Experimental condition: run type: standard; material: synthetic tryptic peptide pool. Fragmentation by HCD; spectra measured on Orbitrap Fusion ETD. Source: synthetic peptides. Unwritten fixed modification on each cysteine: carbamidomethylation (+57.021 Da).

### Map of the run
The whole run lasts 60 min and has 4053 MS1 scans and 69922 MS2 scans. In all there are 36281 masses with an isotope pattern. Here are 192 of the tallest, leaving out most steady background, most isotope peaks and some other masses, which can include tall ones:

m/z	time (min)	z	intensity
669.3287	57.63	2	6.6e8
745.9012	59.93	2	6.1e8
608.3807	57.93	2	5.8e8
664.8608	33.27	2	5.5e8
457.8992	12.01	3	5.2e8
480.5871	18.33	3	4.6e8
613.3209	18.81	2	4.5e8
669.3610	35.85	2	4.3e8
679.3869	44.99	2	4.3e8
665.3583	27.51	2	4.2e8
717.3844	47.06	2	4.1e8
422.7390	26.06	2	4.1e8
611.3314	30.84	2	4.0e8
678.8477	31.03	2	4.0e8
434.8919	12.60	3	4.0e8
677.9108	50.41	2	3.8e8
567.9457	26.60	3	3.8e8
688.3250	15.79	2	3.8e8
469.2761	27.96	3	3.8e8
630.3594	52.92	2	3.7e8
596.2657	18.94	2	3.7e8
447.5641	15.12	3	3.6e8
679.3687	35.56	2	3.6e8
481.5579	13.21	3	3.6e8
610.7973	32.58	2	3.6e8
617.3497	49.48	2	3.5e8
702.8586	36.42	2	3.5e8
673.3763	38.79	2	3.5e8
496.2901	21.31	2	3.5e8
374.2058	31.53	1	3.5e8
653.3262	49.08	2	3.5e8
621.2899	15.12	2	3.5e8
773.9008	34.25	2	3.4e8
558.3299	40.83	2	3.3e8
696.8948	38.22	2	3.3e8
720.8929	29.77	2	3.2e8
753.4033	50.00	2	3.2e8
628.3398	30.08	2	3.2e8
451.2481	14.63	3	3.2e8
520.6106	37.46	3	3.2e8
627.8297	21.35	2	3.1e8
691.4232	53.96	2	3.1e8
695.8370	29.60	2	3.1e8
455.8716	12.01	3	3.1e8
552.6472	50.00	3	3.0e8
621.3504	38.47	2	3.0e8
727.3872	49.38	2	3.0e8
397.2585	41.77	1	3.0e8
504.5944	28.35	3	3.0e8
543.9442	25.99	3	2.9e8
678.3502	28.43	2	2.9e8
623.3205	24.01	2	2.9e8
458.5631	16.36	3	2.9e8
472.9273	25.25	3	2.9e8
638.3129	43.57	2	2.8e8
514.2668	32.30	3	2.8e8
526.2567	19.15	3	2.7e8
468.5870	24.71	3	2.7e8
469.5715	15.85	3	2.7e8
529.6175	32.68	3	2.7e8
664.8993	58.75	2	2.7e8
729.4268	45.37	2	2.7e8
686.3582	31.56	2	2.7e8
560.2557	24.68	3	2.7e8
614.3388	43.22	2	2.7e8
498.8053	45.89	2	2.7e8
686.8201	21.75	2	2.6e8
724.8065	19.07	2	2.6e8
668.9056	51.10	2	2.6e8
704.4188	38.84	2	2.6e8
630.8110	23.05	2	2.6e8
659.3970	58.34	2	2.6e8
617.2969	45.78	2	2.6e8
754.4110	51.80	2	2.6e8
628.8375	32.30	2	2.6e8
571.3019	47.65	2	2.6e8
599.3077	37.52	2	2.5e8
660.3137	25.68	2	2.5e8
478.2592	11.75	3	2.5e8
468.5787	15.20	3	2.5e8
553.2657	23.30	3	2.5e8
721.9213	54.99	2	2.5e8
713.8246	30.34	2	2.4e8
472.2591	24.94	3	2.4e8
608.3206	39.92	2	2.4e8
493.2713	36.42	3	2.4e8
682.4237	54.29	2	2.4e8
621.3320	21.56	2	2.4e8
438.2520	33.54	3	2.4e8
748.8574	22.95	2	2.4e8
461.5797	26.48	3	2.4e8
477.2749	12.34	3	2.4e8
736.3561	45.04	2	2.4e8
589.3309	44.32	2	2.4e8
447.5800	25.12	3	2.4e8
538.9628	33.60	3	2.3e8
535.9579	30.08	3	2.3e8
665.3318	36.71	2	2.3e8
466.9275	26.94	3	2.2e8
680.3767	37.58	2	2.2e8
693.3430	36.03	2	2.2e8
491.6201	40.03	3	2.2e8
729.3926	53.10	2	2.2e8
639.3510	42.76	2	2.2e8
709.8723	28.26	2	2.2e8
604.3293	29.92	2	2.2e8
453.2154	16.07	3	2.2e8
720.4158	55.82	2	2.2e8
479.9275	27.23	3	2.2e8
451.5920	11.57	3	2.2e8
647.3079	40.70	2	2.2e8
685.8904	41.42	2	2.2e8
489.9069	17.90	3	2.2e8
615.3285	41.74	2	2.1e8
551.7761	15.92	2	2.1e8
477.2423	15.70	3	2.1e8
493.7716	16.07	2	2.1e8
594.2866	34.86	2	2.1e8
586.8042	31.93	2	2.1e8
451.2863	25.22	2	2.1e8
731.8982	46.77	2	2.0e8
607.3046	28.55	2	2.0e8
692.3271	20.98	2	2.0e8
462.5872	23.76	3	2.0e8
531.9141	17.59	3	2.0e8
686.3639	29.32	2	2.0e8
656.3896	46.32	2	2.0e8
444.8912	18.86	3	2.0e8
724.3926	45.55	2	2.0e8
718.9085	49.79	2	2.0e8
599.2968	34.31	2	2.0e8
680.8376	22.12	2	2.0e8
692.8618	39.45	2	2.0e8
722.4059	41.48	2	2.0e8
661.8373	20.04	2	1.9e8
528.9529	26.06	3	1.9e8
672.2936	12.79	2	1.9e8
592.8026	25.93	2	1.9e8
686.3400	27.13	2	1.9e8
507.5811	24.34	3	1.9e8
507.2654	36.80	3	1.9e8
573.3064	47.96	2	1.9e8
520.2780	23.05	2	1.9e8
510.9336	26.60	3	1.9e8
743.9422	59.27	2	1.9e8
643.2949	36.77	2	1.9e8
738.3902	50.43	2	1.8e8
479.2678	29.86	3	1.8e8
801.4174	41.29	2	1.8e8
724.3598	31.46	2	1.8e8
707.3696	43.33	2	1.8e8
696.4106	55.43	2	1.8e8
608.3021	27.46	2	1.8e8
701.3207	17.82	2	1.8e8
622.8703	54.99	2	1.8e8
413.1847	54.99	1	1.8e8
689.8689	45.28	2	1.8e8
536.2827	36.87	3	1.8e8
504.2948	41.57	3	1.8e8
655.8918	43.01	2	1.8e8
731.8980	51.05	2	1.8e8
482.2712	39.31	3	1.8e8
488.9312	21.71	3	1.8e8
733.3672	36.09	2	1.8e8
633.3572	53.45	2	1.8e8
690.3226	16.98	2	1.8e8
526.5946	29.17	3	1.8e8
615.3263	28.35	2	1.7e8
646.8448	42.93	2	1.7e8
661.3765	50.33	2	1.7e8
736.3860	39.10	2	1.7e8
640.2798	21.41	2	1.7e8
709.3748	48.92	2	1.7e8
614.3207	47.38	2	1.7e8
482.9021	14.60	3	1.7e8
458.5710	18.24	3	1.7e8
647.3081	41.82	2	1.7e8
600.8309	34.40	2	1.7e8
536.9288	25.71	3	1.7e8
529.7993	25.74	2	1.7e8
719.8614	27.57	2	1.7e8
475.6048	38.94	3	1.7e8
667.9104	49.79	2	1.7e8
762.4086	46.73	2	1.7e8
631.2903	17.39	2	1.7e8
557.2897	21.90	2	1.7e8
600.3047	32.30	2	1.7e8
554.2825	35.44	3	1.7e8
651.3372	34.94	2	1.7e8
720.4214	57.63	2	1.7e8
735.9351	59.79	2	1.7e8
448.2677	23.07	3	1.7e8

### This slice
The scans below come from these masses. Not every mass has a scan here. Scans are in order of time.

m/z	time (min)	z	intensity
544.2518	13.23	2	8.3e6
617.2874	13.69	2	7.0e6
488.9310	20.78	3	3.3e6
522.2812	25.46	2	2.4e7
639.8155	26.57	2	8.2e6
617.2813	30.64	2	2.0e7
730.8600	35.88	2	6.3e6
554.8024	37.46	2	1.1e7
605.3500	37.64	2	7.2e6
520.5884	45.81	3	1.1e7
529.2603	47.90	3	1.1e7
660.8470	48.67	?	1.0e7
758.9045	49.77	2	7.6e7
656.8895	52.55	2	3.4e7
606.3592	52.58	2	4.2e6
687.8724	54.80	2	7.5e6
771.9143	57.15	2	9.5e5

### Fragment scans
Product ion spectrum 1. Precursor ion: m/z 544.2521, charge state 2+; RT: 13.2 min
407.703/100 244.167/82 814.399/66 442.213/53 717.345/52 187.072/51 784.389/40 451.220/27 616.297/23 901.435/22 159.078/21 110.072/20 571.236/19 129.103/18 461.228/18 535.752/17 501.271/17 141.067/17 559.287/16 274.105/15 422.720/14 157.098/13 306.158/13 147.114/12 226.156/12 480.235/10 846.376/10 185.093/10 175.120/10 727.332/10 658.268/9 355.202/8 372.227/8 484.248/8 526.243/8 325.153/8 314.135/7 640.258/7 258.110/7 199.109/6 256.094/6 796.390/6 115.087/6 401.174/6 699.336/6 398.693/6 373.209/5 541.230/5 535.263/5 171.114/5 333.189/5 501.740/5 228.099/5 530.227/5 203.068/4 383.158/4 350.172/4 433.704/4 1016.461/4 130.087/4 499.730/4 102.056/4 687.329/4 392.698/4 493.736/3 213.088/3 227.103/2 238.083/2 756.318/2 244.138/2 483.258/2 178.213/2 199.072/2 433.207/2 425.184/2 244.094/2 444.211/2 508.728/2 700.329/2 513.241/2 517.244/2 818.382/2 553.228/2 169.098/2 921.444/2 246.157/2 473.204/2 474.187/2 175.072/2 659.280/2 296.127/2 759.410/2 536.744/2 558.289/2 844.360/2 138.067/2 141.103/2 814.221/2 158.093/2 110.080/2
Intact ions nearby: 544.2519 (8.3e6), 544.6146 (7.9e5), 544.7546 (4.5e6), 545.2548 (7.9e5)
Annotation: 147.114: y1 +K; 244.167: y2 +P; 373.209: y3 +E; 501.271: y4 +Q; 616.297: y5 +D; 717.345: y6 +T; 814.399: y7 +P; 407.703: y7^2+; 901.435: y8 +S; 451.220: y8^2+; 1016.461: y9 +D; 508.728: y9^2+; 187.072: b2 +AD; 274.105: b3 +S; 129.103: y1-18; 130.087: y1-17; 226.156: y2-18; 355.202: y3-18; 483.258: y4-18; 484.248: y4-17; 699.336: y6-18; 350.172: y6-18^2+; 796.390: y7-18; 398.693: y7-18^2+; 442.213: y8-18^2+; 499.730: y9-18^2+; 256.094: b3-18; 159.078: a2; 157.098: internal SP-28; 171.114: internal PT-28; 175.072: internal DS-28; 185.093: internal SP; 199.109: internal PT; 203.068: internal DS; 227.103: internal EP; 244.094: internal DQ; 258.110: internal QE; 296.127: internal PTD-18; 314.135: internal PTD; 401.174: internal DSPT; 474.187: internal TDQE; 571.236: internal PTDQE; 102.056: E immonium; 700.329: y6-18 iso1
Candidates: {"ADSPTDQEPK": "near certain"}

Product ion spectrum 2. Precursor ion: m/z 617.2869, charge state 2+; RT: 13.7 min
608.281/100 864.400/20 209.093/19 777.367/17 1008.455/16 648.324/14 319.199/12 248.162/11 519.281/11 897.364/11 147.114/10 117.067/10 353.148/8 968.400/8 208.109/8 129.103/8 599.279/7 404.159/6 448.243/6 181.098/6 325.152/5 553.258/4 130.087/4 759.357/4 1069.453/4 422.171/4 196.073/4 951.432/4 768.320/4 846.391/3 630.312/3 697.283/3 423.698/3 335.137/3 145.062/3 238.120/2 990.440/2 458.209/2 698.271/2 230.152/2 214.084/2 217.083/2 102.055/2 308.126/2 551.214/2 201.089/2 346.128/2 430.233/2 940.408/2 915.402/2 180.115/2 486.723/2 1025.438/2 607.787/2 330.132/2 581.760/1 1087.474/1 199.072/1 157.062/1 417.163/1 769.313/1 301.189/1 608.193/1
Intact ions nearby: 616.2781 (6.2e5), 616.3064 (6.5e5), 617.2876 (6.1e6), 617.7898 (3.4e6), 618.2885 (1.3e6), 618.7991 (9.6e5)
Annotation: 147.114: y1 +K; 248.162: y2 +T; 319.199: y3 +A; 448.243: y4 +E; 519.281: y5 +A; 648.324: y6 +E; 777.367: y7 +E; 864.400: y8 +S; 951.432: y9 +S; 1008.455: y10 +G; 553.258: y11^2+ +P; 129.103: y1-18; 130.087: y1-17; 230.152: y2-18; 301.189: y3-18; 430.233: y4-18; 630.312: y6-18; 759.357: y7-18; 846.391: y8-18; 423.698: y8-18^2+; 990.440: y10-18; 208.109: b2-18; 209.093: b2-17; 353.148: b4-17; 697.283: b7-18; 698.271: b7-17; 768.320: b8-18; 897.364: b9-18; 968.400: b10-18; 1069.453: b11-18; 608.281: precursor-18^2+; 117.067: internal GS-28; 145.062: internal GS; 199.072: internal SE-18; 201.089: internal EA; 217.083: internal SE; 330.132: internal EEA; 346.128: internal SEE; 417.163: internal SEEA; 102.055: E immonium; 769.313: b8-18 iso1
Candidates: {"QPGSSEEAEATK": "near certain"}

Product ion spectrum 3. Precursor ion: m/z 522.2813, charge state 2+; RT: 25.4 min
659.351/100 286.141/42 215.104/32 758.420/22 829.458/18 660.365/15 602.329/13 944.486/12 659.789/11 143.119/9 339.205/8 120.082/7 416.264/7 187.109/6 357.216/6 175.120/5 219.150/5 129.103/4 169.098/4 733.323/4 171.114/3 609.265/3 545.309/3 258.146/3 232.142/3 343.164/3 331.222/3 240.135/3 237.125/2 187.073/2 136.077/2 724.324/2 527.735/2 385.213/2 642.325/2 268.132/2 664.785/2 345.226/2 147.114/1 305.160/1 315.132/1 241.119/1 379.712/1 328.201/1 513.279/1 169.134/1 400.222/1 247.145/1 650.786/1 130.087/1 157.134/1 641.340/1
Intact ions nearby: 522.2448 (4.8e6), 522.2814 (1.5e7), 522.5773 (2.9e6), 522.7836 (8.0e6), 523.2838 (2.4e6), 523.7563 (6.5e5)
Annotation: 175.120: y1 +R; 232.142: y2 +G; 345.226: y3 +L; 416.264: y4 +A; 545.309: y5 +E; 602.329: y6 +G; 659.351: y7 +G; 758.420: y8 +V; 379.712: y8^2+; 829.458: y9 +A; 944.486: y10 +D; 215.104: b2 +VD; 286.141: b3 +A; 385.213: b4 +V; 328.201: y3-17; 641.340: y7-18; 642.325: y7-17; 268.132: b3-18; 187.109: a2; 258.146: a3; 357.216: a4; 513.279: precursor-18^2+; 143.119: internal AV-28; 171.114: internal AV; 187.073: internal DA; 315.132: internal GGEA; 343.164: internal DAVG; 660.365: y7 iso1
Candidates: {"VDAVGGEALGR": "near certain"}

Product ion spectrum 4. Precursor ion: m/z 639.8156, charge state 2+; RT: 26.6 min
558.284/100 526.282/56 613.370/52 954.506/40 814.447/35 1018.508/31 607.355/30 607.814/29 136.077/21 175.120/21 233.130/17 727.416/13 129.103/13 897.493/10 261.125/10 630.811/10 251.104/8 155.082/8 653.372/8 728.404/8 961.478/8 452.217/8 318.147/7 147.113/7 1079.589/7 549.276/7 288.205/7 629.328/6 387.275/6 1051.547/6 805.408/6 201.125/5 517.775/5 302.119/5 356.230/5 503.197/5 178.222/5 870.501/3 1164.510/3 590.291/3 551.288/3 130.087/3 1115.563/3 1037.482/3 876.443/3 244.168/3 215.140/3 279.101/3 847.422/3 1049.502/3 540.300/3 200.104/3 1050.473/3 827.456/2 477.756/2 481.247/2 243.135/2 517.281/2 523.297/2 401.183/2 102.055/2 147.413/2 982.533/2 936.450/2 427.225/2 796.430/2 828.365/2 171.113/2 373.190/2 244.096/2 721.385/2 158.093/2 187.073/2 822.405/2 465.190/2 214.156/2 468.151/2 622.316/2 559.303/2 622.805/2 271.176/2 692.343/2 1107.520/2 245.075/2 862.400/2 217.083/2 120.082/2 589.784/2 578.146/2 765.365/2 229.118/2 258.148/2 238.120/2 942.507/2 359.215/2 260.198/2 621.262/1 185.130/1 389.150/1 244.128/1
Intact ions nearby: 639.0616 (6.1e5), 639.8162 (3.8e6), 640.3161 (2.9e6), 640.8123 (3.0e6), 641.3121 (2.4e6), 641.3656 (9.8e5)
Annotation: 175.120: y1 +R; 288.205: y2 +I; 387.275: y3 +V; 613.370: y5 +PE; 727.416: y6 +N; 814.447: y7 +S; 961.478: y8 +M[Oxidation]; 481.247: y8^2+; 1018.508: y9 +G; 1115.563: y10 +P; 558.284: y10^2+; 261.125: b2 +YP; 318.147: b3 +G; 465.190: b4 +M[Oxidation]; 158.093: y1-17; 271.176: y2-17; 796.430: y7-18; 897.493: y8-64; 954.506: y9-64; 1051.547: y10-64; 526.282: y10-64^2+; 549.276: y10-18^2+; 401.183: b4-64; 828.365: b8-64; 233.130: a2; 607.814: precursor-64^2+; 630.811: precursor-18^2+; 155.082: internal PG; 201.125: internal EV-28; 229.118: internal EV; 302.119: internal PGM[Oxidation]; 389.150: internal PGM[Oxidation]S; 503.197: internal PGM[Oxidation]SN; 102.055: E immonium; 136.077: Y immonium
Candidates: {"YPGM[Oxidation]SNPEVIR": "near certain"}

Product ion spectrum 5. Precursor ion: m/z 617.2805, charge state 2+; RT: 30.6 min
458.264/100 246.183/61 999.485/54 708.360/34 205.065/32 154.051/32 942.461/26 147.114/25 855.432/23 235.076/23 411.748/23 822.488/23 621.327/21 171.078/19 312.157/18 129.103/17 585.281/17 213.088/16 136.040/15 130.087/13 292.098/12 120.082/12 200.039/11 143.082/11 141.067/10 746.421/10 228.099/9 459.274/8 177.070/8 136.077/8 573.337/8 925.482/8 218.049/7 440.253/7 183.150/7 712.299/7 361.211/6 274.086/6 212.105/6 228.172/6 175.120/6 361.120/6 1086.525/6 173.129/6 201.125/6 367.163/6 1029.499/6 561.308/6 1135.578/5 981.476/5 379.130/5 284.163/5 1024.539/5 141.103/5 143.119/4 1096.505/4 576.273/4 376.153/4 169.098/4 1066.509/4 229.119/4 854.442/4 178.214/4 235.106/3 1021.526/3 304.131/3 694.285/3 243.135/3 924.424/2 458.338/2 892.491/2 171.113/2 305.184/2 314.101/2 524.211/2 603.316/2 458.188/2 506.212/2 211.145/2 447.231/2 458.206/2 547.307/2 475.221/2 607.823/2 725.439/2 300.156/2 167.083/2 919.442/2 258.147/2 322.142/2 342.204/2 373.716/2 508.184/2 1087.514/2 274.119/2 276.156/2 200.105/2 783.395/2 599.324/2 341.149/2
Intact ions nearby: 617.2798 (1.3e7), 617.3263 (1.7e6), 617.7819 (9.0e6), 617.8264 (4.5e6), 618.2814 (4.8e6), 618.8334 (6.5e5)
Annotation: 147.114: y1 +K; 246.183: y2 +V; 361.211: y3 +D; 458.264: y4 +P; 621.327: y5 +Y; 708.360: y6 +S; 855.432: y7 +F; 942.461: y8 +S; 1029.499: y9 +S; 1086.525: y10 +G; 205.065: b2 +M[Oxidation]G; 292.098: b3 +S; 379.130: b4 +S; 129.103: y1-18; 130.087: y1-17; 228.172: y2-18; 440.253: y4-18; 603.316: y5-18; 141.067: b2-64; 228.099: b3-64; 274.086: b3-18; 361.120: b4-18; 508.184: b5-18; 712.299: b7-64; 177.070: a2; 585.281: precursor-64^2+; 213.088: internal PD; 235.106: internal SF; 304.131: internal SSF-18; 312.157: internal PDV; 322.142: internal SSF; 376.153: internal YPD; 475.221: internal YPDV; 120.082: F immonium; 136.077: Y immonium; 459.274: y4 iso1; 1087.514: y10 iso1
Candidates: {"M[Oxidation]GSSFSYPDVK": "near certain"}

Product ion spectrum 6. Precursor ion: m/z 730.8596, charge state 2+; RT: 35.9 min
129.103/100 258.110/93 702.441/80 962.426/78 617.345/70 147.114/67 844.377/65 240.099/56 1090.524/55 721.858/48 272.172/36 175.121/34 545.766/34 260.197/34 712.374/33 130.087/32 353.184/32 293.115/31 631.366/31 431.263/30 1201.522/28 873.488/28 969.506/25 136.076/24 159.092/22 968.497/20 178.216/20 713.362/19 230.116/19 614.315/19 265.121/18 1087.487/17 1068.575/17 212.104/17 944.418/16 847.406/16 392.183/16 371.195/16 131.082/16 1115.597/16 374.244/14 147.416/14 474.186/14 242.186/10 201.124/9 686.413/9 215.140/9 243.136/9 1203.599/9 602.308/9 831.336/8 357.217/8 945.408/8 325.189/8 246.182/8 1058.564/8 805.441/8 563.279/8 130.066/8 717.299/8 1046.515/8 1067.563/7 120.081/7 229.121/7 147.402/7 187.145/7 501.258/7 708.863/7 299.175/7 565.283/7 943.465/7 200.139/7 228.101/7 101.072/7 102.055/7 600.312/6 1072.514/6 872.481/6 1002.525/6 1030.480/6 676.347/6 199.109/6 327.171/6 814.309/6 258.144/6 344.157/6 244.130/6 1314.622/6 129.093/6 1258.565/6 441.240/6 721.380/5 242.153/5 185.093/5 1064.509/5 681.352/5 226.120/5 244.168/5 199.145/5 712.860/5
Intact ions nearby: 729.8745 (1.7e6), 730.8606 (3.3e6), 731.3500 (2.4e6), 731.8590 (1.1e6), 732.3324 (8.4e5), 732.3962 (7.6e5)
Annotation: 147.114: y1 +K; 260.197: y2 +I; 374.244: y3 +N; 431.263: y4 +G; 617.345: y5 +W; 847.406: y7 +DD; 962.426: y8 +D; 1090.524: y9 +K; 545.766: y9^2+; 1203.599: y10 +L; 602.308: y10^2+; 681.352: y12^2+ +GT; 258.110: b3 +[Acetyl]-GGT; 371.195: b4 +L; 614.315: b6 +KD; 844.377: b8 +DD; 1087.487: b10 +WG; 1201.522: b11 +N; 1314.622: b12 +I; 129.103: y1-18; 130.087: y1-17; 242.186: y2-18; 357.217: y3-17; 600.312: y5-17; 944.418: y8-18; 945.408: y8-17; 1072.514: y9-18; 240.099: b3-18; 353.184: b4-18; 230.116: a3; 721.858: precursor-18^2+; 187.145: internal TL-28; 215.140: internal TL; 244.130: internal KD; 474.186: internal KDDD; 159.092: W immonium
Candidates: {"[Acetyl]-GGTLKDDDWGNIK": "very likely"}

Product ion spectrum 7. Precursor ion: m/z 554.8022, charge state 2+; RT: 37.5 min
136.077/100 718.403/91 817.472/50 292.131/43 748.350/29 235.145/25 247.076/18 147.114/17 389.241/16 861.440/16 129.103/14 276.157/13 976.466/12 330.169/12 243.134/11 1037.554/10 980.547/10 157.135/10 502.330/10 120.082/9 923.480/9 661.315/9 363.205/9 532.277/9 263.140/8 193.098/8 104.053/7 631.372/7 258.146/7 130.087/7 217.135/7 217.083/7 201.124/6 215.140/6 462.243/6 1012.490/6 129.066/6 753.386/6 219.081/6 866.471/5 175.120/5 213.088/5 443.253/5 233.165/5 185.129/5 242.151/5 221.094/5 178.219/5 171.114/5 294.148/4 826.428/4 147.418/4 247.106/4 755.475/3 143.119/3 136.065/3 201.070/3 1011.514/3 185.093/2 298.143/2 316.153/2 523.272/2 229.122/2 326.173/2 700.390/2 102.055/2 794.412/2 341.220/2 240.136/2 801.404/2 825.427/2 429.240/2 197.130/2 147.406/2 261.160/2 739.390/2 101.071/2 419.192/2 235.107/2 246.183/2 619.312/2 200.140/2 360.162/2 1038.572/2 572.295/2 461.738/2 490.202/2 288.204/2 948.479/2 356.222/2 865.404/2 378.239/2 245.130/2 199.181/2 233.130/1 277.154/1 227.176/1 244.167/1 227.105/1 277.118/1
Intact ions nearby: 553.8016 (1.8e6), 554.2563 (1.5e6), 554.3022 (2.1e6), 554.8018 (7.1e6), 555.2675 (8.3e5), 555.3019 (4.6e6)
Annotation: 147.114: y1 +K; 276.157: y2 +E; 389.241: y3 +L; 502.330: y4 +I; 631.372: y5 +E; 718.403: y6 +S; 817.472: y7 +V; 980.547: y8 +Y; 292.131: b2 +QY; 129.103: y1-18; 130.087: y1-17; 258.146: y2-18; 700.390: y6-18; 101.071: a1; 363.205: a3; 199.181: internal IL-28; 215.140: internal EI-28; 217.083: internal SE; 227.176: internal IL; 235.145: internal YV-28; 243.134: internal EI; 263.140: internal YV; 298.143: internal VSE-18; 316.153: internal VSE; 330.169: internal SEI; 356.222: internal EIL; 429.240: internal VSEI; 443.253: internal SEIL; 102.055: E immonium; 136.077: Y immonium
Candidates: {"QYVSEILEK": "near certain"}

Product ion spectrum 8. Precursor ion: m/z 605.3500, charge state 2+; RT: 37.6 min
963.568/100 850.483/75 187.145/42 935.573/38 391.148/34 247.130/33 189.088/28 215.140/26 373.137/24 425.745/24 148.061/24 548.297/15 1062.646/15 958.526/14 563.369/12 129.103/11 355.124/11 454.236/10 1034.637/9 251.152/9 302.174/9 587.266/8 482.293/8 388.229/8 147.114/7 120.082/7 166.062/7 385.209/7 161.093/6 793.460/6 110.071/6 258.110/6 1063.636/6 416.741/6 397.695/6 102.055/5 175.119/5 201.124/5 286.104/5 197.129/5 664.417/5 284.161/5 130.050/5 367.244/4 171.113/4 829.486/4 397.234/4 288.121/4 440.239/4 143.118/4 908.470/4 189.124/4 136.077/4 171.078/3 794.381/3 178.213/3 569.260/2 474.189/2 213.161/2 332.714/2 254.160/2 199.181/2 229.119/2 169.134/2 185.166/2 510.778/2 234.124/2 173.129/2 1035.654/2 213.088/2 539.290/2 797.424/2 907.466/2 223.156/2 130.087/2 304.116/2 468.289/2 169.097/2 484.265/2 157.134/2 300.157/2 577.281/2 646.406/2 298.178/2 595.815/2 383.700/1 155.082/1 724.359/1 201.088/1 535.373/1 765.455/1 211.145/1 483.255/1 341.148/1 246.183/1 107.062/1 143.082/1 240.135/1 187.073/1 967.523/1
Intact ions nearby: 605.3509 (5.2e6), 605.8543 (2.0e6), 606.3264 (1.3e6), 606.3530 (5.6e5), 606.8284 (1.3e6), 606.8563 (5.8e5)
Annotation: 148.061: y1 +E; 247.130: y2 +V; 254.160: b2 +RP; 367.244: b3 +L; 563.369: b5 +PV; 664.417: b6 +T; 332.714: b6^2+; 793.460: b7 +E; 397.234: b7^2+; 850.483: b8 +G; 425.745: b8^2+; 963.568: b9 +L; 482.293: b9^2+; 1062.646: b10 +V; 130.050: y1-18; 229.119: y2-18; 646.406: b6-18; 388.229: b7-18^2+; 416.741: b8-18^2+; 535.373: a5; 765.455: a7; 935.573: a9; 1034.637: a10; 143.118: internal GL-28; 169.134: internal PV-28; 171.113: internal GL; 173.129: internal VT-28; 185.166: internal LV-28; 187.073: internal EG; 197.129: internal PV; 201.124: internal VT; 211.145: internal PL; 213.161: internal LV; 288.121: internal TEG; 298.178: internal PVT; 300.157: internal EGL; 102.055: E immonium; 1035.654: a10 iso1; 1063.636: b10 iso1
Candidates: {"RPLPVTEGLVE": "near certain"}

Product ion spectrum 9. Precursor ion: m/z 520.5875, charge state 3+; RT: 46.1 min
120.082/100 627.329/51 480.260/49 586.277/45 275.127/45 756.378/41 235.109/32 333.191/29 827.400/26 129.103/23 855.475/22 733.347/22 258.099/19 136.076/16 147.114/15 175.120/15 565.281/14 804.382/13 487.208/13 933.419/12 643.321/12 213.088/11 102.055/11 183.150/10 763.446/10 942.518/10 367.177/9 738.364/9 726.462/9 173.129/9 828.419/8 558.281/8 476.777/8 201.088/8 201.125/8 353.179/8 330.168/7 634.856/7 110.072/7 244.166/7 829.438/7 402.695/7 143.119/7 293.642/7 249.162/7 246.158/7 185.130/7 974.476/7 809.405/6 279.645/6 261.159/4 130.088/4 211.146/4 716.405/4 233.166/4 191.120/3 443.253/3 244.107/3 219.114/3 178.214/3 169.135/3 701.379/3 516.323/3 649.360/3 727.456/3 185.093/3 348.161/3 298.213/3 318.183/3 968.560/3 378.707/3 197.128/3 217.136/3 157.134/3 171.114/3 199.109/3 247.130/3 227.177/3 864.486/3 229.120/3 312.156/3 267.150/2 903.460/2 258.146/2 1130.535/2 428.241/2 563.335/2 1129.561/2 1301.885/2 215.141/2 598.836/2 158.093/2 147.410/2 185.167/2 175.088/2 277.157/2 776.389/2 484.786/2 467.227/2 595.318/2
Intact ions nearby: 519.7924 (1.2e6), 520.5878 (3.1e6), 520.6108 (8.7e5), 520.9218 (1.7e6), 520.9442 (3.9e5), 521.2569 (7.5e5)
Annotation: 175.120: y1 +R; 246.158: y2 +A; 333.191: y3 +S; 480.260: y4 +F; 627.329: y5 +F; 756.378: y6 +E; 974.476: y8 +FA; 643.321: y11^2+ +PDV; 275.127: b2 +HH; 487.208: b4 +PD; 244.107: b4^2+; 586.277: b5 +V; 293.642: b5^2+; 733.347: b6 +F; 367.177: b6^2+; 804.382: b7 +A; 402.695: b7^2+; 933.419: b8 +E; 158.093: y1-17; 738.364: y6-18; 809.405: y7-18; 247.130: a2; 558.281: a5; 776.389: a7; 185.093: internal PD-28; 191.120: internal FA-28; 201.088: internal AE; 213.088: internal PD; 219.114: internal FA; 235.109: internal FS; 312.156: internal PDV; 318.183: internal VFA; 348.161: internal FAE; 102.055: E immonium; 110.072: H immonium; 120.082: F immonium
Candidates: {"HHPDVFAEFFSAR": "near certain"}

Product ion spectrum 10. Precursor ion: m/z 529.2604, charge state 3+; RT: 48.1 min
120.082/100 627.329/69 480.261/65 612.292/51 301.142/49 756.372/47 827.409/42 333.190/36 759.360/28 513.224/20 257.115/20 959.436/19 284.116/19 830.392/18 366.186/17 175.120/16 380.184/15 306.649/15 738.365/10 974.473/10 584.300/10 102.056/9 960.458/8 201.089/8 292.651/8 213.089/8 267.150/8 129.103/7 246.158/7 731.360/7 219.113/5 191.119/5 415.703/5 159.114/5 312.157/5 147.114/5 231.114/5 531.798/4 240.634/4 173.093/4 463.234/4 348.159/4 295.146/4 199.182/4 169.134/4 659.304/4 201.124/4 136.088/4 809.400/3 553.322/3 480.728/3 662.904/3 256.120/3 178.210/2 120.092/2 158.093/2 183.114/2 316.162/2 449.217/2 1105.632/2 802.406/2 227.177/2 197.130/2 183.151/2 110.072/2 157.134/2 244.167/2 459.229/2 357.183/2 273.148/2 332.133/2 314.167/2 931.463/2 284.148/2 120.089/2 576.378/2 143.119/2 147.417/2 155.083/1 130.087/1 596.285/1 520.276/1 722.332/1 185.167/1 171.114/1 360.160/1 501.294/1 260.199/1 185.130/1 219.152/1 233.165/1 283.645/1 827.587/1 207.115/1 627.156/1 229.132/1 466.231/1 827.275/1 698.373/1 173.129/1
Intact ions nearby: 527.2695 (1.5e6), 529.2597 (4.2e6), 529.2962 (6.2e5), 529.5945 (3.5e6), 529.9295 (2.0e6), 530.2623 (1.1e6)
Compared with scan 9, the neutral mass is about 26.02 Da heavier. Recurring here: scan 9's y1, y2, y3, y4, y5, y6 and y8. Moved by the same mass, divided by the ion's charge: scan 9's b2 to 301.142, b4 to 513.224, b4^2+ to 257.115, b5 to 612.292, b5^2+ to 306.649.
Annotation: 175.120: y1 +R; 246.158: y2 +A; 333.190: y3 +S; 480.261: y4 +F; 240.634: y4^2+; 627.329: y5 +F; 314.167: y5^2+; 756.372: y6 +E; 827.409: y7 +A; 974.473: y8 +F; 301.142: b2 +[Delta:H(2)C(2)]-HH; 513.224: b4 +PD; 257.115: b4^2+; 612.292: b5 +V; 306.649: b5^2+; 759.360: b6 +F; 380.184: b6^2+; 830.392: b7 +A; 415.703: b7^2+; 959.436: b8 +E; 158.093: y1-17; 229.132: y2-17; 316.162: y3-17; 463.234: y4-17; 738.365: y6-18; 809.400: y7-18; 136.088: a1; 273.148: a2; 584.300: a5; 731.360: a6; 802.406: a7; 173.093: internal AE-28; 191.119: internal FA-28; 201.089: internal AE; 213.089: internal PD; 219.113: internal FA; 267.150: internal FF-28; 295.146: internal FF; 312.157: internal PDV; 348.159: internal FAE; 449.217: internal HPDV; 459.229: internal PDVF; 659.304: internal PDVFAE; 102.056: E immonium; 110.072: H immonium; 120.082: F immonium
Candidates: {"[Delta:H(2)C(2)]-HHPDVFAEFFSAR": "likely"}

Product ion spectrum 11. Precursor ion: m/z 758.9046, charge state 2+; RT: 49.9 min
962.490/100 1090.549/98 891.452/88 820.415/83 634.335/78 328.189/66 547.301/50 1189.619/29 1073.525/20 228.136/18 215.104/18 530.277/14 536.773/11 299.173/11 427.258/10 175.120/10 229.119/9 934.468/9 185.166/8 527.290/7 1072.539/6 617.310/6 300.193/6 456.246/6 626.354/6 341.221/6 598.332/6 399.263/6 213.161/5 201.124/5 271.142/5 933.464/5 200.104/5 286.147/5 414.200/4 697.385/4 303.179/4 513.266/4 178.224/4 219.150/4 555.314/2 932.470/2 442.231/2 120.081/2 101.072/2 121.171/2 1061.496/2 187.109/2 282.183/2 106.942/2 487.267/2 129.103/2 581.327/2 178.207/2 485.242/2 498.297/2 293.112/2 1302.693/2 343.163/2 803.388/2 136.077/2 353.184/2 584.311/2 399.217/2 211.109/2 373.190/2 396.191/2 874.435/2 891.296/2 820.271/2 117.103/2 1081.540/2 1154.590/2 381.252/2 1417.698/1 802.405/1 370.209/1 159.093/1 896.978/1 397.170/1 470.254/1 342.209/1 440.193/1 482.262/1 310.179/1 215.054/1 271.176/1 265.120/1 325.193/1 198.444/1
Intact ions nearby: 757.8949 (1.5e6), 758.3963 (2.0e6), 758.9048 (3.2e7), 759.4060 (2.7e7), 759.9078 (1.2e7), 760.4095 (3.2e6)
Annotation: 175.120: y1 +R; 303.179: y2 +Q; 547.301: y4 +PF; 634.335: y5 +S; 820.415: y6 +W; 891.452: y7 +A; 962.490: y8 +A; 1090.549: y9 +Q; 1189.619: y10 +V; 1302.693: y11 +I; 215.104: b2 +VD; 328.189: b3 +I; 427.258: b4 +V; 555.314: b5 +Q; 626.354: b6 +A; 697.385: b7 +A; 530.277: y4-17; 617.310: y5-17; 802.405: y6-18; 803.388: y6-17; 1072.539: y9-18; 1073.525: y9-17; 536.773: y9-18^2+; 310.179: b3-18; 187.109: a2; 300.193: a3; 399.263: a4; 185.166: internal IV-28; 200.104: internal QA; 201.124: internal DI-28; 213.161: internal IV; 228.136: internal VQ; 229.119: internal DI; 271.142: internal QAA; 299.173: internal VQA; 341.221: internal IVQ; 370.209: internal VQAA; 373.190: internal PFQ; 456.246: internal DIVQ; 101.072: Q immonium; 120.081: F immonium; 159.093: W immonium
Candidates: {"VDIVQAAWSPFQR": "near certain"}

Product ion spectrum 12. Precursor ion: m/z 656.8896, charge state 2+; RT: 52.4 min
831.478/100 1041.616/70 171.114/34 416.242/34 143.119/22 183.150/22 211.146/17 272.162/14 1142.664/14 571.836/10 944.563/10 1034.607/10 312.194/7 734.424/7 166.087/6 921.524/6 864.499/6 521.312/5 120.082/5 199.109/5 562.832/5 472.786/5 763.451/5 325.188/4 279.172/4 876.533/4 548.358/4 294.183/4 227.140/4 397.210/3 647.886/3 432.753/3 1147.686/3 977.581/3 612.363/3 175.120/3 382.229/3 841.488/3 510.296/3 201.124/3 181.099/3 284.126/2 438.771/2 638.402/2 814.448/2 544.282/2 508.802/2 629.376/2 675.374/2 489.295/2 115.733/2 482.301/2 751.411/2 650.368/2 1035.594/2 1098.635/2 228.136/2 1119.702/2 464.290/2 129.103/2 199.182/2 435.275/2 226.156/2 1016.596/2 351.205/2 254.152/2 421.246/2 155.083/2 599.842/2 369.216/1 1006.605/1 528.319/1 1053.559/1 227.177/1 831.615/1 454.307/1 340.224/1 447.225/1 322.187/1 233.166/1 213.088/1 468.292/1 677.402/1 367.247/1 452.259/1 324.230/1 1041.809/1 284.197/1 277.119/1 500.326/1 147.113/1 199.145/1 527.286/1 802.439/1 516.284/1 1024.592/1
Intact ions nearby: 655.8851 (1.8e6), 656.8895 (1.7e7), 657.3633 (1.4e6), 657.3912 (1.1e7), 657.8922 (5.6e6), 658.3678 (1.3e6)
Annotation: 166.087: y1 +F; 279.172: y2 +L; 675.374: y6; 831.478: y7 +R; 416.242: y7^2+; 944.563: y8 +L; 472.786: y8^2+; 1041.616: y9 +P; 1142.664: y10 +T; 571.836: y10^2+; 171.114: b2 +AV; 272.162: b3 +T; 369.216: b4 +P; 482.301: b5 +L; 638.402: b6 +R; 921.524: b9 +PGE; 1034.607: b10 +L; 1147.686: b11 +L; 814.448: y7-17; 1024.592: y9-17; 562.832: y10-18^2+; 612.363: y11-18^2+; 254.152: b3-18; 351.205: b4-18; 464.290: b5-18; 452.259: b9-18^2+; 1016.596: b10-18; 508.802: b10-18^2+; 143.119: a2; 454.307: a5; 1006.605: a10; 1119.702: a11; 647.886: precursor-18^2+; 155.083: internal PG; 181.099: internal TP-18; 183.150: internal PL-28; 199.109: internal TP; 199.182: internal LL-28; 201.124: internal VT; 211.146: internal PL; 227.177: internal LL; 284.126: internal PGE; 294.183: internal TPL-18; 312.194: internal TPL; 367.247: internal PLR; 397.210: internal PGEL; 468.292: internal TPLR; 510.296: internal PGELL; 650.368: internal PLRPGE; 120.082: F immonium; 1035.594: b10 iso1
Candidates: {"AVTPLRPGELLF": "likely", "AVTPLRPEGLLF": "long shot"}
The order of two neighbouring residues is in doubt.

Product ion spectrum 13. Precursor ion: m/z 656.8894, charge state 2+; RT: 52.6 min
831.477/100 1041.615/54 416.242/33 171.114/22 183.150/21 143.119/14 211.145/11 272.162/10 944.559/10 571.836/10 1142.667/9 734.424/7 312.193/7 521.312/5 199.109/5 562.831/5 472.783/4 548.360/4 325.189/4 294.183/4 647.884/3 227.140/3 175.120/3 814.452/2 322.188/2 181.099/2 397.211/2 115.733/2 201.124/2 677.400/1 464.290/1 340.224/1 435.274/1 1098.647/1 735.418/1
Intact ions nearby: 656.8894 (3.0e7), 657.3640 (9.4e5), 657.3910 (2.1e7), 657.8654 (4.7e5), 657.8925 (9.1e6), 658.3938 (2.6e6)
Annotation: 734.424: y6; 831.477: y7 +P; 416.242: y7^2+; 944.559: y8 +L; 472.783: y8^2+; 1041.615: y9 +P; 1142.667: y10 +T; 571.836: y10^2+; 171.114: b2 +AV; 272.162: b3 +T; 814.452: y7-17; 562.831: y10-18^2+; 464.290: b5-18; 143.119: a2; 647.884: precursor-18^2+; 181.099: internal TP-18; 183.150: internal PL-28; 199.109: internal TP; 201.124: internal VT; 211.145: internal PL; 294.183: internal TPL-18; 312.193: internal TPL; 735.418: y6 iso1
Candidates: {"AVTPLPRGELLF": "toss-up", "AVTPLRPGELLF": "long shot"}
The order of two neighbouring residues is in doubt.

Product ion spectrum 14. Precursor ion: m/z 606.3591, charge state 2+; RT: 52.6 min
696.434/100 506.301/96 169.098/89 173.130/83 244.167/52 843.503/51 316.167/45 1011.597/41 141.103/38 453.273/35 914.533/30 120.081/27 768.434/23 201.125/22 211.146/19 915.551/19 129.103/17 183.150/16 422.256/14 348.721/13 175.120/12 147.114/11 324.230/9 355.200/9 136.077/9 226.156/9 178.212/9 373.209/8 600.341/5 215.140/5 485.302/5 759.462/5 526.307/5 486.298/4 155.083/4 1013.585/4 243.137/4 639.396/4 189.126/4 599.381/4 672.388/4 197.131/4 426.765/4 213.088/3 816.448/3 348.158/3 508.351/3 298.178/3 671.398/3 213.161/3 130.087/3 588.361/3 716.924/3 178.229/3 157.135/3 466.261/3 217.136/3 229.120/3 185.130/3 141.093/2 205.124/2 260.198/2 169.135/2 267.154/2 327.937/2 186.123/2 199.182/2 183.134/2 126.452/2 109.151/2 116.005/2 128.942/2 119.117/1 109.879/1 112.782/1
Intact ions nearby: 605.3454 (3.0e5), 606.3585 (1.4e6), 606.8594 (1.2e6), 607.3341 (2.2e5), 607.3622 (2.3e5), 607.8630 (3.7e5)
Annotation: 147.114: y1 +K; 244.167: y2 +P; 373.209: y3 +E; 486.298: y4 +L; 599.381: y5 +L; 696.434: y6 +P; 348.721: y6^2+; 843.503: y7 +F; 422.256: y7^2+; 914.533: y8 +A; 1011.597: y9 +P; 506.301: y9^2+; 201.125: b2 +SL; 298.178: b3 +P; 129.103: y1-18; 130.087: y1-17; 226.156: y2-18; 355.200: y3-18; 173.130: a2; 141.103: internal PA-28; 169.098: internal PA; 183.150: internal LP-28; 211.146: internal LP; 215.140: internal LE-28; 243.137: internal LE; 316.167: internal PAF; 324.230: internal PLL; 453.273: internal PLLE; 526.307: internal PAFPL; 639.396: internal PAFPLL; 120.081: F immonium; 915.551: y8 iso1
Candidates: {"SLPAFPLLEPK": "near certain"}

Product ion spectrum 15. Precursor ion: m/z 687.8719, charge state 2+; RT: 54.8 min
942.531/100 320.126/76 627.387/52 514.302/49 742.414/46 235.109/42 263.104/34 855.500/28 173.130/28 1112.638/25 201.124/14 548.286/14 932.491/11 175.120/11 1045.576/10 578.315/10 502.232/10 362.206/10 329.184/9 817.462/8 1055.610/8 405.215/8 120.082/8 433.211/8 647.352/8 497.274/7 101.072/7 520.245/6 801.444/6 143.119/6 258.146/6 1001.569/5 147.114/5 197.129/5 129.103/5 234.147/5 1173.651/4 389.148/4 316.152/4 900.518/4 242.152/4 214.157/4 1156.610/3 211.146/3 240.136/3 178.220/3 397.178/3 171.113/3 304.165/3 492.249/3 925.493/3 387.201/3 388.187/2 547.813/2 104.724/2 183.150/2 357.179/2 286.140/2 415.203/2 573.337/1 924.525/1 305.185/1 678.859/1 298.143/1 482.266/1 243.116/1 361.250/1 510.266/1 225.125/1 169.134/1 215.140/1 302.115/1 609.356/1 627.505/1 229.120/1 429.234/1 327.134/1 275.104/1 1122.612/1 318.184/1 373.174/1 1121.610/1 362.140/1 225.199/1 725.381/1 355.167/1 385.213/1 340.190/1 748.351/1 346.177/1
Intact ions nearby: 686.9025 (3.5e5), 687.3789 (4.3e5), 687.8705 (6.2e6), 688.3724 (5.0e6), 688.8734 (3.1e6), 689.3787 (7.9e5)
Annotation: 175.120: y1 +R; 304.165: y2 +E; 514.302: y4 +PL; 627.387: y5 +I; 742.414: y6 +D; 855.500: y7 +I; 942.531: y8 +S; 1055.610: y9 +L; 1112.638: y10 +G; 263.104: b2 +DF; 320.126: b3 +G; 433.211: b4 +L; 520.245: b5 +S; 748.351: b7 +ID; 497.274: y4-17; 725.381: y6-17; 924.525: y8-18; 547.813: y10-18^2+; 302.115: b3-18; 415.203: b4-18; 502.232: b5-18; 235.109: a2; 405.215: a4; 492.249: a5; 678.859: precursor-18^2+; 143.119: internal GL-28; 171.113: internal GL; 173.130: internal LS-28; 183.150: internal IP-28; 201.124: internal LS; 211.146: internal IP; 229.120: internal ID; 240.136: internal GLS-18; 258.146: internal GLS; 298.143: internal SID-18; 316.152: internal SID; 318.184: internal FGL; 340.190: internal PLE; 429.234: internal LSID; 120.082: F immonium
Candidates: {"DFGLSIDIPLER": "near certain"}

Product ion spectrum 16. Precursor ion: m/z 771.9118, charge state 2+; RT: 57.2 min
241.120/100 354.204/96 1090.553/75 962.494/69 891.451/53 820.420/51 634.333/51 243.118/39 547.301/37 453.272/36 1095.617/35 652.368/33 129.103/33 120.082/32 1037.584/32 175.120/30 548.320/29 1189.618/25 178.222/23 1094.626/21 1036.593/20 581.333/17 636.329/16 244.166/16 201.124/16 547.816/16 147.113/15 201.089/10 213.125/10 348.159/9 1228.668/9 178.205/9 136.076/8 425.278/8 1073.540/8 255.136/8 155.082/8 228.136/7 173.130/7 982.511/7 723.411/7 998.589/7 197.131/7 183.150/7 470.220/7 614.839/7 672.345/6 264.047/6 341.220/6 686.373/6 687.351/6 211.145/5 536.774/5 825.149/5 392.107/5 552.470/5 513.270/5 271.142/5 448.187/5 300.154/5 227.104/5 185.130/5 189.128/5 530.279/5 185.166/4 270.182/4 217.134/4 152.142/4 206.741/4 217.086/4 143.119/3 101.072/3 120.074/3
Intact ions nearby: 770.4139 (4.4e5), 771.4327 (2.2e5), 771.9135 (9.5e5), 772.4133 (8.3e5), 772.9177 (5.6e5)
Relative to scan 11, this peptide measures about 26.01 Da heavier. The peaks in common include scan 11's y1, y4, y5, y6, y7, y8, y9 and y10. Moved by the same mass: that scan's b2 to 241.120, b3 to 354.204, b4 to 453.272, b5 to 581.333, b6 to 652.368.
Annotation: 175.120: y1 +R; 547.301: y4 +PFQ; 634.333: y5 +S; 820.420: y6 +W; 891.451: y7 +A; 962.494: y8 +A; 1090.553: y9 +Q; 1189.618: y10 +V; 241.120: b2 +[Delta:H(2)C(2)]-VD; 354.204: b3 +I; 453.272: b4 +V; 581.333: b5 +Q; 652.368: b6 +A; 723.411: b7 +A; 530.279: y4-17; 1073.540: y9-17; 536.774: y9-18^2+; 213.125: a2; 425.278: a4; 228.136: internal VQ; 271.142: internal QAA; 341.220: internal IVQ; 101.072: Q immonium; 120.082: F immonium
Candidates: {"[Delta:H(2)C(2)]-VDIVQAAWSPFQR": "very likely"}

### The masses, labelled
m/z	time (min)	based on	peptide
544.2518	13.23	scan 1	ADSPTDQEPK
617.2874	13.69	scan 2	QPGSSEEAEATK
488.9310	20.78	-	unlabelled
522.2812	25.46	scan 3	VDAVGGEALGR
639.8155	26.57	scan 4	YPGM[Oxidation]SNPEVIR
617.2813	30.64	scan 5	M[Oxidation]GSSFSYPDVK
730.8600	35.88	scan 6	[Acetyl]-GGTLKDDDWGNIK
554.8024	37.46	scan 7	QYVSEILEK
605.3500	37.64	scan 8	RPLPVTEGLVE
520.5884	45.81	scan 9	HHPDVFAEFFSAR
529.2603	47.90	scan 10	[Delta:H(2)C(2)]-HHPDVFAEFFSAR (uncertain)
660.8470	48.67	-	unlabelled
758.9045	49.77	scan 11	VDIVQAAWSPFQR
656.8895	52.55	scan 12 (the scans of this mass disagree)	AVTPLRPGELLF (uncertain)
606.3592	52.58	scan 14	SLPAFPLLEPK
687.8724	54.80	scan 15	DFGLSIDIPLER
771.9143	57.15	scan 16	[Delta:H(2)C(2)]-VDIVQAAWSPFQR